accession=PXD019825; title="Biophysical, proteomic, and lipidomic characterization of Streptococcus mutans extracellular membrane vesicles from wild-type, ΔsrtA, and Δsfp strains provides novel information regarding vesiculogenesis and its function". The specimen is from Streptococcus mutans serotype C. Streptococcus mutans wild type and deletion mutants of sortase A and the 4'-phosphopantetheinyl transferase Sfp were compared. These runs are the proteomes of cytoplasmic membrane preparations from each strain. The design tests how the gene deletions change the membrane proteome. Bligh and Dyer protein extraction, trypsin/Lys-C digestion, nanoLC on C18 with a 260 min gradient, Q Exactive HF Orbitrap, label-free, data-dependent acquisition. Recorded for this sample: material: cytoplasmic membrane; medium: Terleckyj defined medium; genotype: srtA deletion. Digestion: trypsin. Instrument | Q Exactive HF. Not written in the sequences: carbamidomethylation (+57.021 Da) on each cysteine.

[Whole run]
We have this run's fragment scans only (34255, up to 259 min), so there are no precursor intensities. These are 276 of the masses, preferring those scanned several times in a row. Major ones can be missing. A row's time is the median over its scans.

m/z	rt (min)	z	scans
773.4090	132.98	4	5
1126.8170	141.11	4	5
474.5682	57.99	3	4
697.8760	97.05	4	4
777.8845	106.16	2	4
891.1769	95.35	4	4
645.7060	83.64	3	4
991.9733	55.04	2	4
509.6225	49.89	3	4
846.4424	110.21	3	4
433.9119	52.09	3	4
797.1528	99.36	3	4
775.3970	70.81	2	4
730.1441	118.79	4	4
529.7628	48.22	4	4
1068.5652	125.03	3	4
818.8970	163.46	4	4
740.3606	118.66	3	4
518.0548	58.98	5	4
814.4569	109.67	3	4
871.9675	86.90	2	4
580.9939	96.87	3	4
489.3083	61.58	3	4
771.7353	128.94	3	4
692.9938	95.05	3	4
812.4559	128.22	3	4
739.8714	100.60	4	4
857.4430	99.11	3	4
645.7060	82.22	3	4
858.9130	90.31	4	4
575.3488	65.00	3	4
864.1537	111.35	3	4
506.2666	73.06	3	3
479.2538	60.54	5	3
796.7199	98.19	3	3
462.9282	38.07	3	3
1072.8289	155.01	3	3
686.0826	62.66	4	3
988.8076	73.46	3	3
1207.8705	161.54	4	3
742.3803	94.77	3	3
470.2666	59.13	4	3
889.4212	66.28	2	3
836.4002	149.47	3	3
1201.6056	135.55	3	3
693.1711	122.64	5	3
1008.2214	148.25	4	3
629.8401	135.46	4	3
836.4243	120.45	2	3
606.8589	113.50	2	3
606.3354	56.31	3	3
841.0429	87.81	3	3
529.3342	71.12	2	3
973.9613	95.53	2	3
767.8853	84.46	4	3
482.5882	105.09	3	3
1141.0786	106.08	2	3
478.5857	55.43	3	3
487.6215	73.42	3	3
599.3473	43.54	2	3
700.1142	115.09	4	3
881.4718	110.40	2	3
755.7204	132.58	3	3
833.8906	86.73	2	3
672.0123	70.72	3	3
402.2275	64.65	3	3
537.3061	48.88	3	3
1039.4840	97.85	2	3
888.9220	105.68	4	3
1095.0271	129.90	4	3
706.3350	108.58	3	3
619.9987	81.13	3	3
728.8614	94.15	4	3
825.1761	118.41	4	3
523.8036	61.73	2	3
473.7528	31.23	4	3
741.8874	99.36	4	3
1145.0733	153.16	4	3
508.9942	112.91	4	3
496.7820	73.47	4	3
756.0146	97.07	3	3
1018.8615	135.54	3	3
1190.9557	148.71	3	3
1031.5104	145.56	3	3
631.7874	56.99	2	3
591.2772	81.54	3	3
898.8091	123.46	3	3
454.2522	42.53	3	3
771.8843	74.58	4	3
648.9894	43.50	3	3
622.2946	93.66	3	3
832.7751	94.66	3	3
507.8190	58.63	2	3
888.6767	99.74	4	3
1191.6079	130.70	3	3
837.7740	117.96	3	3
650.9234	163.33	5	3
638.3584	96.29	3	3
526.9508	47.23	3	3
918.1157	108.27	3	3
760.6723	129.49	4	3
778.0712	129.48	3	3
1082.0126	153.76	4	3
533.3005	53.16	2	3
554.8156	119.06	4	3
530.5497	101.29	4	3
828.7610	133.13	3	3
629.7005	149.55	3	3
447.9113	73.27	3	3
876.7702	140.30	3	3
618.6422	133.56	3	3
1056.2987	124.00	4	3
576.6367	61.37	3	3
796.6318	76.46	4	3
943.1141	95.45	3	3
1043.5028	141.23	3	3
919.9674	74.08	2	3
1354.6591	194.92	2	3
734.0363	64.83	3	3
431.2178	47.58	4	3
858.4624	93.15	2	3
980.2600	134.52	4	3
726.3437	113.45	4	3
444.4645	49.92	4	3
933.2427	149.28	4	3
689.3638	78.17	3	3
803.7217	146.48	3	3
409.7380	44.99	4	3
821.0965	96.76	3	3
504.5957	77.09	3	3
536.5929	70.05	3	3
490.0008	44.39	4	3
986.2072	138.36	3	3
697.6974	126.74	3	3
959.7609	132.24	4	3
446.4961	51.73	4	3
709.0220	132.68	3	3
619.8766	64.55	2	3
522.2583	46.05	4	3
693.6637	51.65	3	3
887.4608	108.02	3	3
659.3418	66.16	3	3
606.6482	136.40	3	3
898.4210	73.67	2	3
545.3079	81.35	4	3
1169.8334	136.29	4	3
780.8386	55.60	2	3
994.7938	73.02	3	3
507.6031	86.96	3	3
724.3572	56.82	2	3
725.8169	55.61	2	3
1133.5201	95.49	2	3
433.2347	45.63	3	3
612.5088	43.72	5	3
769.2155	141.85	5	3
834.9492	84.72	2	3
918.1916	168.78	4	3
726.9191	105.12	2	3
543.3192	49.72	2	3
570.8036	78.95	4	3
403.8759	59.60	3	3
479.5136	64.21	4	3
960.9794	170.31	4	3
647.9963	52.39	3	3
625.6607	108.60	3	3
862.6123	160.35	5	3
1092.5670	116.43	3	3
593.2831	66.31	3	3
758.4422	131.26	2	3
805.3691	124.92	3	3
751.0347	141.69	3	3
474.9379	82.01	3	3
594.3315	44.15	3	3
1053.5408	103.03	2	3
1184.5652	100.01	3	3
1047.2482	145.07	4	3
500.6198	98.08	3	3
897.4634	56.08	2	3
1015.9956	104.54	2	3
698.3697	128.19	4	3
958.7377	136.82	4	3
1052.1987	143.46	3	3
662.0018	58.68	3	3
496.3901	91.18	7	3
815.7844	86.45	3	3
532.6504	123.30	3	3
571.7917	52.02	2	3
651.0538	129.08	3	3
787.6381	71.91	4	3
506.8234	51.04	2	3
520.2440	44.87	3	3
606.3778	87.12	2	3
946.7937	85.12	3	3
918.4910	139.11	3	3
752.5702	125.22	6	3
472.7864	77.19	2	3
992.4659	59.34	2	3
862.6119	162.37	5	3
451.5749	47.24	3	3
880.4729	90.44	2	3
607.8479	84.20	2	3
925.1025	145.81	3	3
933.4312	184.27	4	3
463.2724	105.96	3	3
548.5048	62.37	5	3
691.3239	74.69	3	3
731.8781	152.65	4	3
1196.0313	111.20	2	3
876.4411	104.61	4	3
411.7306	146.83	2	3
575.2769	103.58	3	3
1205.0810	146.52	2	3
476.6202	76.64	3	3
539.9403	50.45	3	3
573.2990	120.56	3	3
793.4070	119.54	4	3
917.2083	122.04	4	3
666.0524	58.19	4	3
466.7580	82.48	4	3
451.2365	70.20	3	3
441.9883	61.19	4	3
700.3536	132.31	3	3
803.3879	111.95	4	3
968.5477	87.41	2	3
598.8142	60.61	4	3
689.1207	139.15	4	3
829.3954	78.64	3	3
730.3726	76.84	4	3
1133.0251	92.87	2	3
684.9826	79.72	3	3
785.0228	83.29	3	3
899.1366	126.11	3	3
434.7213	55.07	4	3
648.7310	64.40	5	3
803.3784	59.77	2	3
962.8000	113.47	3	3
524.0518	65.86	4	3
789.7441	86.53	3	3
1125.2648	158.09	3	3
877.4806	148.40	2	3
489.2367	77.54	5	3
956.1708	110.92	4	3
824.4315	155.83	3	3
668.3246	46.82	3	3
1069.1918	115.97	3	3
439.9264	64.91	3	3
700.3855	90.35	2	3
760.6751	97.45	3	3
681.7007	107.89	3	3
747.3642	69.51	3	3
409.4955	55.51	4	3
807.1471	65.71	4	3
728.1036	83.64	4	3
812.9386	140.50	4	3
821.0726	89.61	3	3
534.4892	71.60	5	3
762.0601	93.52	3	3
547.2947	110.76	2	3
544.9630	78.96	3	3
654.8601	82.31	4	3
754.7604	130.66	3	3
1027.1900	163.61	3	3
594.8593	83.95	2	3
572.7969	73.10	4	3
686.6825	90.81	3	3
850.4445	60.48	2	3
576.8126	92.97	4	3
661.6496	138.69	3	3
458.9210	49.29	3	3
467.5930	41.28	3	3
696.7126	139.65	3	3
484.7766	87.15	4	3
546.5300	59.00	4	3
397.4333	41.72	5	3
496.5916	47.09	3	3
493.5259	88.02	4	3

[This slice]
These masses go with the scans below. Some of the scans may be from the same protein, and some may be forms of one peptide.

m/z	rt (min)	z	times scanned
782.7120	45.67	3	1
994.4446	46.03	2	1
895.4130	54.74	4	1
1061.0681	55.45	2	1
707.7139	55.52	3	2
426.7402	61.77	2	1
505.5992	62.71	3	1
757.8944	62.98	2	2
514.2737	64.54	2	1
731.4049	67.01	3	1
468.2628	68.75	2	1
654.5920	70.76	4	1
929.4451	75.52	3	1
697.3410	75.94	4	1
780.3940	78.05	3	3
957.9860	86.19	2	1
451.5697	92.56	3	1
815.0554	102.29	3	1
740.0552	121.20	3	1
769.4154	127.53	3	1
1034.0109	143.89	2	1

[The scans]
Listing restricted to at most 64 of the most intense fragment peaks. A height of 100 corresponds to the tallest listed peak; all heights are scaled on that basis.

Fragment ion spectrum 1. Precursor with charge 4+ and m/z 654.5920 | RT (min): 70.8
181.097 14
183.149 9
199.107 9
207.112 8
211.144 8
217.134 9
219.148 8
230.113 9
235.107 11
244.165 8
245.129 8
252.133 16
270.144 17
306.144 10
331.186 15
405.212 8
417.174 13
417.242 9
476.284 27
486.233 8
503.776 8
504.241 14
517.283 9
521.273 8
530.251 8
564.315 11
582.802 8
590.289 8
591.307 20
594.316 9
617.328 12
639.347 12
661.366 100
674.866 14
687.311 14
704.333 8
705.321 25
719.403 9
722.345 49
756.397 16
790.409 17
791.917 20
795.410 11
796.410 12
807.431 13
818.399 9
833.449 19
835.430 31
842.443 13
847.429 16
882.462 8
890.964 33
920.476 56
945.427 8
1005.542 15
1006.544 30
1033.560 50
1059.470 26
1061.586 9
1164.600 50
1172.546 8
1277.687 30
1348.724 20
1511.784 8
Possible peptides:
  KYTQSNIPTAYALMLSNKDSITR (secure)
Protein: Glucosyltransferase-S (gtfD, P49331)
Fragment assignments: 181.097 is PT-H2O internal | 183.149 is IP-CO internal | 199.107 is PT internal | 207.112 is AY-CO internal | 211.144 is IP internal | 217.134 is LM-CO internal | 230.113 is TQ internal | 235.107 is AY internal | 245.129 is LM internal | 252.133 is b4-H2O^2 | 270.144 is PTA internal | 306.144 is AYA internal | 476.284 is y4 | 504.241 is b4-NH3 | 517.283 is y9^2 | 521.273 is b4 | 582.802 is y10^2 | 590.289 is b5-H2O | 591.307 is y5 | 594.316 is y16^3 | 617.328 is PTAYAL internal | 639.347 is y11^2 | 674.866 is y12^2 | 704.333 is b6-H2O | 705.321 is b6-NH3 | 719.403 is y6 | 722.345 is b6 | 756.397 is y13^2 | 791.917 is y14^2 | 807.431 is a7 | 818.399 is b7-NH3 | 833.449 is y7 | 835.430 is b7 | 842.443 is y15^2 | 882.462 is y16-NH3^2 | 890.964 is y16^2 | 920.476 is y8 | 1033.560 is y9 | 1164.600 is y10 | 1277.687 is y11 | 1348.724 is y12 | 1511.784 is y13
Further peaks fit a co-eluting peptide: LSSVHYEENLEPFIER [z=3] - 417.242 is y3 | 564.315 is y4 | 661.366 is y5 | 790.409 is y6 | 945.427 is b8 | 1059.470 is b9

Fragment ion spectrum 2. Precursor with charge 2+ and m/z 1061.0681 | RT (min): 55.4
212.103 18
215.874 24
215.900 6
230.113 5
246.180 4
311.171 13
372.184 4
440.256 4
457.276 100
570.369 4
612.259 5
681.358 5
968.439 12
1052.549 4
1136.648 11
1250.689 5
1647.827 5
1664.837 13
Possible peptides:
  QTAAQENKNPVDLAAIPNVK (probable)
Protein: Glucosyltransferase-S (gtfD, P49331)
Fragment assignments: 212.103 is b2-H2O | 230.113 is b2 | 246.180 is y2 | 311.171 is NPV internal | 372.184 is b4 | 440.256 is y4-NH3 | 457.276 is y4 | 570.369 is y5 | 612.259 is b6-NH3 | 968.439 is b9-NH3 | 1052.549 is precursor-NH3^2 | 1136.648 is y11 | 1250.689 is y12 | 1647.827 is b16-NH3 | 1664.837 is b16

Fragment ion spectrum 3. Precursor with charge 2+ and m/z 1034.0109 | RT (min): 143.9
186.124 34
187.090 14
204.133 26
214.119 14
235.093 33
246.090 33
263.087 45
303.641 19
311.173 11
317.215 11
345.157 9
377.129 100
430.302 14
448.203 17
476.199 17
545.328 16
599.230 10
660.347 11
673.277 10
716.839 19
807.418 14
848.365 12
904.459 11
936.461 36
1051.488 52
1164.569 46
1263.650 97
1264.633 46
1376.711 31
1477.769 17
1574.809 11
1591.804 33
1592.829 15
Possible peptides:
  MMNVNTIVLDEFDDLLGK (secure)
Protein: RNA helicase (SMU_1388, Q8DTF9)
Fragment assignments: 186.124 is y2-H2O | 204.133 is y2 | 214.119 is NV internal | 235.093 is a2 | 246.090 is MN internal | 263.087 is b2 | 317.215 is y3 | 345.157 is MNV internal | 377.129 is b3 | 430.302 is y4 | 448.203 is a4 | 476.199 is b4 | 545.328 is y5 | 660.347 is y6 | 673.277 is b6-H2O | 807.418 is y7 | 936.461 is y8 | 1051.488 is y9 | 1164.569 is y10 | 1263.650 is y11 | 1376.711 is y12 | 1477.769 is y13 | 1574.809 is y14-NH3 | 1591.804 is y14

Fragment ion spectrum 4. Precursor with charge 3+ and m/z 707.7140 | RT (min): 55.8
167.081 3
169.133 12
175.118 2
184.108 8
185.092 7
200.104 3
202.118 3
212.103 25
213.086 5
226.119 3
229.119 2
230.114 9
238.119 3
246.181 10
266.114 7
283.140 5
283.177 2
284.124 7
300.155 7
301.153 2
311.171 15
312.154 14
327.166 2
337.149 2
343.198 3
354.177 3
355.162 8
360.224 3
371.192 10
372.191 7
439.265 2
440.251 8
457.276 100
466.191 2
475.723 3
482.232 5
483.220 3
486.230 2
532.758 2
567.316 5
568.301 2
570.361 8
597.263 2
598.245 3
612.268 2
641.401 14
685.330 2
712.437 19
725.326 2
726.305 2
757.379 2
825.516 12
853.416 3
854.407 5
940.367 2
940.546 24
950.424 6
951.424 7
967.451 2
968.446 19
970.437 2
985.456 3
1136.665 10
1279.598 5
The same neutral mass as scan 2, at another charge and at about the same time. Shared peaks include scan 2's b2, b4, y2, y4, y5 and y11.
Possible peptides:
  QTAAQENKNPVDLAAIPNVK (secure)
Protein: Glucosyltransferase-S (gtfD, P49331)
Fragment assignments: 200.104 is AQ internal | 202.118 is a2 | 212.103 is b2-H2O | 213.086 is b2-NH3 | 229.119 is DL internal | 230.114 is b2 | 246.181 is y2 | 283.140 is b3-H2O | 284.124 is b3-NH3 | 300.155 is DLA internal | 301.153 is b3 | 311.171 is NPV internal | 312.154 is PVD internal | 343.198 is y3-NH3 | 354.177 is b4-H2O | 355.162 is b4-NH3 | 360.224 is y3 | 371.192 is DLAA internal | 372.191 is b4 | 439.265 is y4-H2O | 440.251 is y4-NH3 | 457.276 is y4 | 482.232 is b5-H2O | 483.220 is b5-NH3 | 486.230 is ENKN internal | 532.758 is b10-H2O^2 | 567.316 is PVDLAA internal | 570.361 is y5 | 612.268 is b6-NH3 | 641.401 is y6 | 712.437 is y7 | 725.326 is b7-H2O | 726.305 is b7-NH3 | 825.516 is y8 | 853.416 is b8-H2O | 854.407 is b8-NH3 | 940.546 is y9 | 967.451 is b9-H2O | 968.446 is b9-NH3 | 985.456 is b9 | 1136.665 is y11 | 1279.598 is b12-NH3

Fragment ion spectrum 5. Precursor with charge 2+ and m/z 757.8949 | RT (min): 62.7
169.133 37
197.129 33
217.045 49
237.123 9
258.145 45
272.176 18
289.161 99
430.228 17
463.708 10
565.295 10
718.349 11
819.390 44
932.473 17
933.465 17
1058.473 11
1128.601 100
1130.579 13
Possible peptides:
  SGLEPVITNSLN[+0.9840]NR (probable)
Protein: Glucosyltransferase-S (gtfD, P49331)
Fragment assignments: 169.133 is PV-CO internal | 197.129 is PV internal | 258.145 is b3 | 289.161 is y2 | 565.295 is b6-H2O | 718.349 is y6 | 819.390 is y7 | 932.473 is y8 | 1128.601 is y10

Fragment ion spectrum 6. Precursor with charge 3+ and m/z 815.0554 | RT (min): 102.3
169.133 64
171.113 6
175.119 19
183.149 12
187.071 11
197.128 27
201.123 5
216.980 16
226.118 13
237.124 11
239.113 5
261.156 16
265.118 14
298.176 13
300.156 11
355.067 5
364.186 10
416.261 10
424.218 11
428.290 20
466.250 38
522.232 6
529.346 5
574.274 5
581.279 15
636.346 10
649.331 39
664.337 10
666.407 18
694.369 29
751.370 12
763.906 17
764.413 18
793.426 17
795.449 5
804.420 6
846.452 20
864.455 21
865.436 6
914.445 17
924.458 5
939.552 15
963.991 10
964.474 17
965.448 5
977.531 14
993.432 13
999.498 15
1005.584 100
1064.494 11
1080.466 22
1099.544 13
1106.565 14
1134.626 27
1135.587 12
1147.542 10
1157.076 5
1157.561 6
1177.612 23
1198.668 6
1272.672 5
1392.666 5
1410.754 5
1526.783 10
Possible peptides:
  NAIDHLSILEAWSDNDPQYNK (secure)
Protein: Glucosyltransferase-S (gtfD, P49331) (or a close relative)
Fragment assignments: 261.156 is y2 | 300.156 is AID internal | 424.218 is y3 | 636.346 is a6 | 649.331 is y5 | 664.337 is b6 | 751.370 is b7 | 846.452 is b8-H2O | 864.455 is b8 | 977.531 is b9 | 993.432 is y8 | 1064.494 is y18-NH3^2 | 1080.466 is y9 | 1106.565 is b10 | 1177.612 is b11

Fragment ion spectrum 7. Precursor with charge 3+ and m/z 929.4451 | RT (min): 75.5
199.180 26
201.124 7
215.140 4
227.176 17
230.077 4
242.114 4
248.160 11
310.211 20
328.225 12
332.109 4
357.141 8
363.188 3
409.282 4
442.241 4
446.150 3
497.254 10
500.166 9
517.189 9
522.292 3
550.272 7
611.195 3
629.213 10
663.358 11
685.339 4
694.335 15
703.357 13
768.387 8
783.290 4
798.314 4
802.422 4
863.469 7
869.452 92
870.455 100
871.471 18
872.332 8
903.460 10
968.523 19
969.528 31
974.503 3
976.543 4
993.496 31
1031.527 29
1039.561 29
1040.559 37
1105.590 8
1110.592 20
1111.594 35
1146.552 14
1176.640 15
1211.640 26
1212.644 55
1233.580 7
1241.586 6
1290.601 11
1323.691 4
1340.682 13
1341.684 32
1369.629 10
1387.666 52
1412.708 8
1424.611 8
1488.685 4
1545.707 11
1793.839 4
Possible peptides:
  NAINHLSILEAWSDNDPQYNKDTK (probable)
Protein: Glucosyltransferase-S (gtfD, P49331)
Fragment assignments: 248.160 is y2 | 363.188 is y3 | 497.254 is y8^2 | 550.272 is b5 | 663.358 is b6 | 768.387 is y6 | 863.469 is b8 | 976.543 is b9 | 993.496 is y8 | 1105.590 is b10 | 1176.640 is b11 | 1424.611 is y12 | 1793.839 is b16
Further peaks fit a co-eluting peptide: TDDNAETAAVPSYSFIR [z=2] - 332.109 is b3 | 446.150 is b4 | 517.189 is b5 | 869.452 is y7 | 968.523 is y8 | 1039.561 is y9 | 1110.592 is y10 | 1211.640 is y11 | 1340.682 is y12

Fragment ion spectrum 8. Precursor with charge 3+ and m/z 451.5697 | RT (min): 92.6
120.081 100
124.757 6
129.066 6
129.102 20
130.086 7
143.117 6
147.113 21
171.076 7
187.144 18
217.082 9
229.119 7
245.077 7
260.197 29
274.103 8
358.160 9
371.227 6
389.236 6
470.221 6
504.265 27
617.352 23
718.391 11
Possible peptides:
  TDGLTFTLDELK (secure)
Protein: Glucosyltransferase-S (gtfD, P49331)
Fragment assignments: 120.081 is immonium F | 129.102 is y1-H2O | 130.086 is y1-NH3 | 147.113 is y1 | 217.082 is b2 | 229.119 is LD internal | 245.077 is DE internal | 260.197 is y2 | 274.103 is b3 | 358.160 is LDE internal | 371.227 is y3-H2O | 389.236 is y3 | 470.221 is b5-H2O | 504.265 is y4 | 617.352 is y5 | 718.391 is y6

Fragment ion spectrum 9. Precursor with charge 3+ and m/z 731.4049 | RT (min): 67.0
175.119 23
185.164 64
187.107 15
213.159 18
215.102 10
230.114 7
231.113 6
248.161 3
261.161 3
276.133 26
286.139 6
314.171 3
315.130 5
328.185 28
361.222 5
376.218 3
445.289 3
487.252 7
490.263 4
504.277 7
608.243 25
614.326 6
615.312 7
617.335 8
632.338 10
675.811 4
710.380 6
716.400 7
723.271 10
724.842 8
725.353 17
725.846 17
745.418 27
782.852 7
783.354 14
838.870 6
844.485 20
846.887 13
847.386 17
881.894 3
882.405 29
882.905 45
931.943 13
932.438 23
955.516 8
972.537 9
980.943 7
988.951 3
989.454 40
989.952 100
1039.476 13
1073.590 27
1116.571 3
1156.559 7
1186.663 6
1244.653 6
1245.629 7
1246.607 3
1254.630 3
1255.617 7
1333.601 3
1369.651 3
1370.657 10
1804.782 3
Possible peptides: no reliable match

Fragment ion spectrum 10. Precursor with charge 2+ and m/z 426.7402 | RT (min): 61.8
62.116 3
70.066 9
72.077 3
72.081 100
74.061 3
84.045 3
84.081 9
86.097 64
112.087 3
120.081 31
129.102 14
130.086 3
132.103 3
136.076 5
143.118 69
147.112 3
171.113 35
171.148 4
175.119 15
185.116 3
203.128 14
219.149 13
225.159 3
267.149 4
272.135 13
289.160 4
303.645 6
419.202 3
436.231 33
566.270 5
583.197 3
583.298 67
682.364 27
Possible peptides:
  GLVFFNR (secure)
Protein: RNA helicase (SMU_1388, Q8DTF9)
Fragment assignments: 72.081 is immonium V | 86.097 is immonium L/I | 112.087 is immonium R-NH3 | 120.081 is immonium F | 143.118 is a2 | 171.113 is b2 | 175.119 is y1 | 272.135 is y2-NH3 | 289.160 is y2 | 419.202 is y3-NH3 | 436.231 is y3 | 566.270 is y4-NH3 | 583.298 is y4 | 682.364 is y5

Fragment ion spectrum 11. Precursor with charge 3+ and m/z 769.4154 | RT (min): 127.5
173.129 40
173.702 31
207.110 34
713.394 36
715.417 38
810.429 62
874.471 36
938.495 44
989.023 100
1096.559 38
Possible peptides:
  ISQTQQTQWLRDIINSFVK isolated at M+1 (uncertain)
Protein: Glucosyltransferase-S (gtfD, P49331), if the peptide is right
Fragment assignments: 173.129 is a2 | 874.471 is y14^2 | 938.495 is y15^2 | 989.023 is y16^2 | 1096.559 is y18^2

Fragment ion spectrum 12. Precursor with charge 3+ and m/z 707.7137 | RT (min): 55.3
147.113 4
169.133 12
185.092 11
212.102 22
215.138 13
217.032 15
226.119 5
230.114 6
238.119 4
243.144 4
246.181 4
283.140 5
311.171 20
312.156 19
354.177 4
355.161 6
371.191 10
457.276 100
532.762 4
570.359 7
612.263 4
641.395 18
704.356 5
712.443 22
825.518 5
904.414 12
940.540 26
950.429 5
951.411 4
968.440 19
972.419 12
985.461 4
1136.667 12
The same precursor as scan 4. The peaks in common include that scan's y2, y4, y5, y6, y7, y8, y9 and y11.
Possible peptides:
  QTAAQENKNPVDLAAIPNVK (secure)
Protein: Glucosyltransferase-S (gtfD, P49331)
Fragment assignments: 147.113 is y1 | 212.102 is b2-H2O | 230.114 is b2 | 243.144 is NK internal | 246.181 is y2 | 283.140 is b3-H2O | 311.171 is NPV internal | 312.156 is PVD internal | 354.177 is b4-H2O | 355.161 is b4-NH3 | 371.191 is DLAA internal | 457.276 is y4 | 532.762 is b10-H2O^2 | 570.359 is y5 | 612.263 is b6-NH3 | 641.395 is y6 | 712.443 is y7 | 825.518 is y8 | 940.540 is y9 | 968.440 is b9-NH3 | 985.461 is b9 | 1136.667 is y11

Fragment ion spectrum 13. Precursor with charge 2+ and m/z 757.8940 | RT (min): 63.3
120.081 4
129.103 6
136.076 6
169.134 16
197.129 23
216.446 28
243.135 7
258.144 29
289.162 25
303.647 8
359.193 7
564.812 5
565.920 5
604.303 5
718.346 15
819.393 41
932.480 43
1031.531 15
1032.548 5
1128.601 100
Same precursor as scan 5. The peaks in common include scan 5's b3, y2, y6, y7, y8 and y10.
Possible peptides:
  SGLEPVITNSLN[+0.9840]NR (probable)
Protein: Glucosyltransferase-S (gtfD, P49331)
Fragment assignments: 169.134 is PV-CO internal | 197.129 is PV internal | 243.135 is LE internal | 258.144 is b3 | 289.162 is y2 | 564.812 is y10^2 | 604.303 is y5 | 718.346 is y6 | 819.393 is y7 | 932.480 is y8 | 1031.531 is y9 | 1128.601 is y10

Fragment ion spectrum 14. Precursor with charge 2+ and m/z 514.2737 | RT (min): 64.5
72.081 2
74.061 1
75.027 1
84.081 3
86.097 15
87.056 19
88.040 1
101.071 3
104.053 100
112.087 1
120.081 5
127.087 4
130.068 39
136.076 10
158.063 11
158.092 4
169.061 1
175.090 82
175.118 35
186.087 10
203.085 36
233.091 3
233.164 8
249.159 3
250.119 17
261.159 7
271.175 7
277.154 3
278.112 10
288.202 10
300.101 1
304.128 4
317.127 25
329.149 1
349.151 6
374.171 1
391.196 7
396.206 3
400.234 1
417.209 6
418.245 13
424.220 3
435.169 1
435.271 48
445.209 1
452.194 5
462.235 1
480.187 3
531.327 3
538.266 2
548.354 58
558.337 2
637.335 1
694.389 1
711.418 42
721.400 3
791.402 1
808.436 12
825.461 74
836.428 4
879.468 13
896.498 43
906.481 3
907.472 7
Possible peptides:
  MANYIFIR (secure)
Protein: Glucosyltransferase-S (gtfD, P49331)
Fragment assignments: 86.097 is immonium L/I | 87.056 is immonium N | 104.053 is immonium M | 112.087 is immonium R-NH3 | 120.081 is immonium F | 136.076 is immonium Y | 158.092 is y1-NH3 | 175.090 is a2 | 175.118 is y1 | 186.087 is AN internal | 203.085 is b2 | 233.164 is IF-CO internal | 249.159 is YI-CO internal | 250.119 is NY-CO internal | 261.159 is IF internal | 271.175 is y2-NH3 | 277.154 is YI internal | 278.112 is NY internal | 288.202 is y2 | 300.101 is b3-NH3 | 317.127 is b3 | 349.151 is ANY internal | 391.196 is NYI internal | 418.245 is y3-NH3 | 424.220 is YIF internal | 435.271 is y3 | 452.194 is a4 | 462.235 is ANYI internal | 480.187 is b4 | 531.327 is y4-NH3 | 538.266 is NYIF internal | 548.354 is y4 | 694.389 is y5-NH3 | 711.418 is y5 | 808.436 is y6-NH3 | 825.461 is y6 | 879.468 is y7-NH3 | 896.498 is y7

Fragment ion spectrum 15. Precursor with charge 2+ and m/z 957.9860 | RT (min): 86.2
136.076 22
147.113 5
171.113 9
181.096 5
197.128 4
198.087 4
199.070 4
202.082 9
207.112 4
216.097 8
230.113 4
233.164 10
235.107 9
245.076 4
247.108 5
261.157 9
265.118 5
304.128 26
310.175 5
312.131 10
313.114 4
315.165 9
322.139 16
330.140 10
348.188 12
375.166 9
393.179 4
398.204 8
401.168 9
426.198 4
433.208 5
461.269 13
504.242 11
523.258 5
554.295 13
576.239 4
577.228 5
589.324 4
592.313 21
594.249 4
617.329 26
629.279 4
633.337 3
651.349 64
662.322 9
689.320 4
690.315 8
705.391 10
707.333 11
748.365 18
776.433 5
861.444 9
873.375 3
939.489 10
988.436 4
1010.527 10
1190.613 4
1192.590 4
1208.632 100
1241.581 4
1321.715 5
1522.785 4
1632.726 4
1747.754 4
Possible peptides:
  YTQSNIPTAYALMLSNK (secure)
Protein: Glucosyltransferase-S (gtfD, P49331)
Fragment assignments: 136.076 is immonium Y | 147.113 is y1 | 198.087 is QS-H2O internal | 202.082 is SN internal | 207.112 is AY-CO internal | 216.097 is QS internal | 230.113 is TQ internal | 235.107 is AY internal | 247.108 is b2-H2O | 261.157 is y2 | 265.118 is b2 | 312.131 is QSN-H2O internal | 315.165 is SNI internal | 330.140 is QSN internal | 348.188 is y3 | 375.166 is b3-H2O | 393.179 is b3 | 433.208 is PTAY internal | 461.269 is y4 | 504.242 is PTAYA internal | 576.239 is b5-H2O | 577.228 is b5-NH3 | 592.313 is y5 | 594.249 is b5 | 617.329 is PTAYAL internal | 689.320 is b6-H2O | 690.315 is b6-NH3 | 705.391 is y6 | 707.333 is b6 | 776.433 is y7 | 939.489 is y8 | 1010.527 is y9 | 1190.613 is y11-H2O | 1208.632 is y11 | 1321.715 is y12 | 1522.785 is y14

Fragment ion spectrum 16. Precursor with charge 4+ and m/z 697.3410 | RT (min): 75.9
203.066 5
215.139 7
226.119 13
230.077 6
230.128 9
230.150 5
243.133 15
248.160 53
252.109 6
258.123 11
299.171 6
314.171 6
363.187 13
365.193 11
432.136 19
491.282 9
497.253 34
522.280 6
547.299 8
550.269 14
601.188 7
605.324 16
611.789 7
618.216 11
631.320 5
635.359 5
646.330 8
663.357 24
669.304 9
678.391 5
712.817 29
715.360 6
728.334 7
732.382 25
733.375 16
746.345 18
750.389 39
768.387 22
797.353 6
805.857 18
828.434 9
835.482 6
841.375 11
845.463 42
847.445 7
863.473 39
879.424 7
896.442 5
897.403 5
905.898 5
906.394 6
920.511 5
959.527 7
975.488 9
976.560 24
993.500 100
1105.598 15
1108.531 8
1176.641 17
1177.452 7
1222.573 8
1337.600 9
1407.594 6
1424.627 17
Same neutral mass as scan 7, in a different charge state and at about the same time. Shared peaks include scan 7's b10, b11, y2, y3, y6, y8, y8^2 and y12.
Possible peptides:
  NAINHLSILEAWSDNDPQYNKDTK (secure)
Protein: Glucosyltransferase-S (gtfD, P49331)
Fragment assignments: 203.066 is SD internal | 215.139 is LE-CO internal | 226.119 is PQ internal | 230.077 is DN internal | 230.128 is AW-CO internal | 230.150 is y2-H2O | 243.133 is LE internal | 248.160 is y2 | 252.109 is NH internal | 258.123 is AW internal | 299.171 is b3 | 314.171 is LEA internal | 363.187 is y3 | 365.193 is INH internal | 432.136 is SDND internal | 491.282 is y4 | 497.253 is y8^2 | 522.280 is a5 | 550.269 is b5 | 605.324 is y5 | 611.789 is y10^2 | 631.320 is PQYNK internal | 635.359 is a6 | 646.330 is b6-NH3 | 663.357 is b6 | 669.304 is y11^2 | 712.817 is y12^2 | 732.382 is b7-H2O | 746.345 is PQYNKD internal | 750.389 is b7 | 768.387 is y6 | 805.857 is y13^2 | 835.482 is a8 | 841.375 is y14^2 | 845.463 is b8-H2O | 863.473 is b8 | 879.424 is y7-NH3 | 896.442 is y7 | 905.898 is y15^2 | 906.394 is y15^2 M+1 | 959.527 is b9-NH3 | 975.488 is y8-H2O | 976.560 is b9 | 993.500 is y8 | 1105.598 is b10 | 1108.531 is y9 | 1176.641 is b11 | 1222.573 is y10 | 1337.600 is y11 | 1407.594 is y12-NH3 | 1424.627 is y12

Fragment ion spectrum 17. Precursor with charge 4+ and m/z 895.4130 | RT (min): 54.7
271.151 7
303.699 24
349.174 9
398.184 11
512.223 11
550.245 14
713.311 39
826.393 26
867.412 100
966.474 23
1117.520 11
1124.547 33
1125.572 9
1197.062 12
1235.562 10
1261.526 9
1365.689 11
Possible peptides:
  TQPNWNSQTESDTSAGEKDHLQGGALLYSNSDK (probable)
Protein: Glucosyltransferase-S (gtfD, P49331)
Fragment assignments: 349.174 is y3 | 398.184 is PNW internal | 512.223 is PNWN internal | 550.245 is y5 | 713.311 is y6 | 826.393 is y7 | 966.474 is y18^2 | 1124.547 is y11 | 1197.062 is y23^2 | 1365.689 is y13

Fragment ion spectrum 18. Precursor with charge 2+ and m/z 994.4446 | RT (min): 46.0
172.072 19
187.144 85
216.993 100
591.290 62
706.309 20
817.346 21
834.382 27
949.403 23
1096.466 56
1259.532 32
Possible peptides:
  TINGNTQYFDQDGCQVK (probable)
Protein: a variant or close relative of Glucosyltransferase-S (gtfD, P49331)
Fragment assignments: 172.072 is NG internal | 187.144 is a2 | 591.290 is y5 | 706.309 is y6 | 817.346 is y7-NH3 | 834.382 is y7 | 949.403 is y8 | 1096.466 is y9 | 1259.532 is y10

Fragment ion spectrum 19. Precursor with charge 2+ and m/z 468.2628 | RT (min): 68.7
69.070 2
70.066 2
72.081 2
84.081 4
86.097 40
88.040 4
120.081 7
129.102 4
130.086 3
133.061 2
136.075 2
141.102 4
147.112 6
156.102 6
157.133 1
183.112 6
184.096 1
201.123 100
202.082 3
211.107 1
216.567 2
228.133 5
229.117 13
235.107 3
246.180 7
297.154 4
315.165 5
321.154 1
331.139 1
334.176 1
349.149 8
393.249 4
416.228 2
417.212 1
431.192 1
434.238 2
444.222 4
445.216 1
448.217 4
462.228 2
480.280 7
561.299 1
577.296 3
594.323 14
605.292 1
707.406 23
Possible peptides:
  DIINSFVK (secure)
Protein: Glucosyltransferase-S (gtfD, P49331)
Fragment assignments: 72.081 is immonium V | 84.081 is immonium K-NH3 | 86.097 is immonium L/I | 88.040 is a1 | 120.081 is immonium F | 129.102 is y1-H2O | 130.086 is y1-NH3 | 147.112 is y1 | 201.123 is a2 | 202.082 is NS internal | 211.107 is b2-H2O | 228.133 is IN internal | 229.117 is b2 | 235.107 is SF internal | 246.180 is y2 | 297.154 is INS-H2O internal | 315.165 is INS internal | 331.139 is NSF-H2O internal | 334.176 is SFV internal | 349.149 is NSF internal | 393.249 is y3 | 448.217 is NSFV internal | 480.280 is y4 | 577.296 is y5-NH3 | 594.323 is y5 | 707.406 is y6

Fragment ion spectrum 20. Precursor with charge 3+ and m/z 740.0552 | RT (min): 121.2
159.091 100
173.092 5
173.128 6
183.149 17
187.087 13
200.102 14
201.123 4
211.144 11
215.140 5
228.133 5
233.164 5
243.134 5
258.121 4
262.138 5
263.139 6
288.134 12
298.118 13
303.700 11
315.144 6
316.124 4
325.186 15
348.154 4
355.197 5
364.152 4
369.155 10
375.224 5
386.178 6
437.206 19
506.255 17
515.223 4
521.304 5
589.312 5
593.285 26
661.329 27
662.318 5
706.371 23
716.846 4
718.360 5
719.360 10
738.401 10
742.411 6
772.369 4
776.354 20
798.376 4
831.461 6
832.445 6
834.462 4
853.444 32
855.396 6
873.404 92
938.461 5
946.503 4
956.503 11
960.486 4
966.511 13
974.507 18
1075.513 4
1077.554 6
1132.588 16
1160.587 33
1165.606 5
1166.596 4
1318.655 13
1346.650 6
Possible peptides:
  EWAQPLNLTAQLFLSGSSQK (probable)
Protein: RNA helicase (SMU_1388, Q8DTF9)
Fragment assignments: 159.091 is immonium W | 173.092 is y3-NH3^2 | 288.134 is a2 | 298.118 is b2-H2O | 316.124 is b2 | 325.186 is PLN internal | 369.155 is b3-H2O | 386.178 is WAQ internal | 506.255 is y5 | 515.223 is b4 | 593.285 is y6 | 706.371 is y7 | 738.401 is y14-H2O^2 | 853.444 is y8 | 966.511 is y9 | 1077.554 is y10-NH3 | 1165.606 is y11

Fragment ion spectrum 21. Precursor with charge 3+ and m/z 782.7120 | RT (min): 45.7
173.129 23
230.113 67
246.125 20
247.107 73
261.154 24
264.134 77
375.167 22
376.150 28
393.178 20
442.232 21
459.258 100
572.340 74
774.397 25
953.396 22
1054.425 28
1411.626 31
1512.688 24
Possible peptides:
  QYTQITVTGNEAEHSDLPTNK (probable)
Protein: Alpha/beta hydrolase (IGS65_008585, A0AAX1K294)
Fragment assignments: 230.113 is TQ internal | 261.154 is y2 | 264.134 is a2 | 375.167 is b3-H2O | 376.150 is b3-NH3 | 393.178 is b3 | 442.232 is y4-NH3 | 459.258 is y4 | 572.340 is y5 | 774.397 is y7 | 1411.626 is y13 | 1512.688 is y14

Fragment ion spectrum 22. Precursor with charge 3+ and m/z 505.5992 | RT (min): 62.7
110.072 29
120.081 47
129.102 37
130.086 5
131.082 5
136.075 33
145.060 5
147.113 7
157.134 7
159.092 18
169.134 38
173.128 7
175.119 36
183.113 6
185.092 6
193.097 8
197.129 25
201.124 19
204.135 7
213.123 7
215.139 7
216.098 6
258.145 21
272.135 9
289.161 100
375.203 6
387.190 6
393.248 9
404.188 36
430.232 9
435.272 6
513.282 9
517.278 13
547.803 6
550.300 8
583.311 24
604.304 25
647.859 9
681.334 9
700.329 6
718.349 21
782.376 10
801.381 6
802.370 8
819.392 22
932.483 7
The same neutral mass as scan 5, at another charge and at about the same time. The peaks in common include that scan's b3, y2, y6, y7 and y8.
Possible peptides:
  SGLEPVITNSLN[+0.9840]NR (secure)
Protein: Glucosyltransferase-S (gtfD, P49331)
Fragment assignments: 145.060 is b2 | 169.134 is PV-CO internal | 173.128 is SL-CO internal | 175.119 is y1 | 183.113 is SL-H2O internal | 197.129 is PV internal | 201.124 is SL internal | 215.139 is IT internal | 216.098 is TN internal | 258.145 is b3 | 272.135 is y2-NH3 | 289.161 is y2 | 387.190 is b4 | 404.188 is y3 | 517.278 is y4 | 583.311 is b6 | 604.304 is y5 | 700.329 is y6-H2O | 718.349 is y6 | 801.381 is y7-H2O | 802.370 is y7-NH3 | 819.392 is y7 | 932.483 is y8

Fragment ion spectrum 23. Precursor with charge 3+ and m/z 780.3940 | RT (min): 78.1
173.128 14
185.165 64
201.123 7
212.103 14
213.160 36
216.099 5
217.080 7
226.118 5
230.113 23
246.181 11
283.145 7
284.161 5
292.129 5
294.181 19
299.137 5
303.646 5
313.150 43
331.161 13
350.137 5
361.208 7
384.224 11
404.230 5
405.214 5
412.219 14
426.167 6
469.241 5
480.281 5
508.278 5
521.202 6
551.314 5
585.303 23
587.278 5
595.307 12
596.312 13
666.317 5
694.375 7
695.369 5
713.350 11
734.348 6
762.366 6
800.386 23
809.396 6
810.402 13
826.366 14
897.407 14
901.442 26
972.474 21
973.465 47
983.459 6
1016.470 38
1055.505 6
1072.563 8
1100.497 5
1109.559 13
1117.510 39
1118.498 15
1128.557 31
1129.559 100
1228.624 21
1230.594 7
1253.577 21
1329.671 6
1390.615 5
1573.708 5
Possible peptides:
  VLYFDKNTGALTDTSQYQFK (probable)
Protein: Glucosyltransferase-S (gtfD, P49331)
Fragment assignments: 185.165 is a2 | 212.103 is TGA-H2O internal | 213.160 is b2 | 230.113 is TGA internal | 294.181 is y2 | 404.230 is y3-H2O | 405.214 is y3-NH3 | 426.167 is YFD internal | 585.303 is y4 | 713.350 is y5 | 800.386 is y6 | 901.442 is y7 | 973.465 is y17-H2O^2 | 1016.470 is y8 | 1055.505 is y18-NH3^2 | 1100.497 is y9-NH3 | 1109.559 is b10 | 1117.510 is y9 | 1230.594 is y10

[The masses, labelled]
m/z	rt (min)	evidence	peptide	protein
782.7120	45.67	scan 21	QYTQITVTGNEAEHSDLPTNK	Alpha/beta hydrolase (A0AAX1K294)
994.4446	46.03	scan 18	TINGNTQYFDQDGCQVK	a variant or close relative of gtfD
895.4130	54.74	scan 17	TQPNWNSQTESDTSAGEKDHLQGGALLYSNSDK	gtfD
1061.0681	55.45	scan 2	QTAAQENKNPVDLAAIPNVK	gtfD
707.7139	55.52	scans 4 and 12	QTAAQENKNPVDLAAIPNVK	gtfD
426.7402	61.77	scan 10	GLVFFNR	RNA helicase (Q8DTF9)
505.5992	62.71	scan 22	SGLEPVITNSLN[+0.9840]NR	gtfD
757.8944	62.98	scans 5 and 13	SGLEPVITNSLN[+0.9840]NR	gtfD
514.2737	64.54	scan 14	MANYIFIR	gtfD
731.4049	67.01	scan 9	no label	-
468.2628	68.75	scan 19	DIINSFVK	gtfD
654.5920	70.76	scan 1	KYTQSNIPTAYALMLSNKDSITR	gtfD
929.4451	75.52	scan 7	NAINHLSILEAWSDNDPQYNKDTK	gtfD
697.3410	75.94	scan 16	NAINHLSILEAWSDNDPQYNKDTK	gtfD
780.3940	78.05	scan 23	VLYFDKNTGALTDTSQYQFK	gtfD
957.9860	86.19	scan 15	YTQSNIPTAYALMLSNK	gtfD
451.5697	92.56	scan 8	TDGLTFTLDELK	gtfD
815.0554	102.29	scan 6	NAIDHLSILEAWSDNDPQYNK	gtfD (or a close relative)
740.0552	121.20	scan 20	EWAQPLNLTAQLFLSGSSQK	RNA helicase (Q8DTF9)
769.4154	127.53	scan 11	ISQTQQTQWLRDIINSFVK isolated at M+1 (uncertain)	gtfD, if the peptide is right
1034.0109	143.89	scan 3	MMNVNTIVLDEFDDLLGK	RNA helicase (Q8DTF9)

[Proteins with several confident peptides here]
- Scans 1, 2, 4, 5, 6, 7, 8, 12, 13, 14, 15, 16, 17, 18, 19, 22 and 23: 12 peptides of Glucosyltransferase-S (gtfD, P49331) or of its close relatives. Scan 11 may belong here too.
- Scans 3, 10 and 20: 3 peptides of RNA helicase (SMU_1388, Q8DTF9). These scans cover residues 87-106, 137-154 and 231-237 of its 360 residues.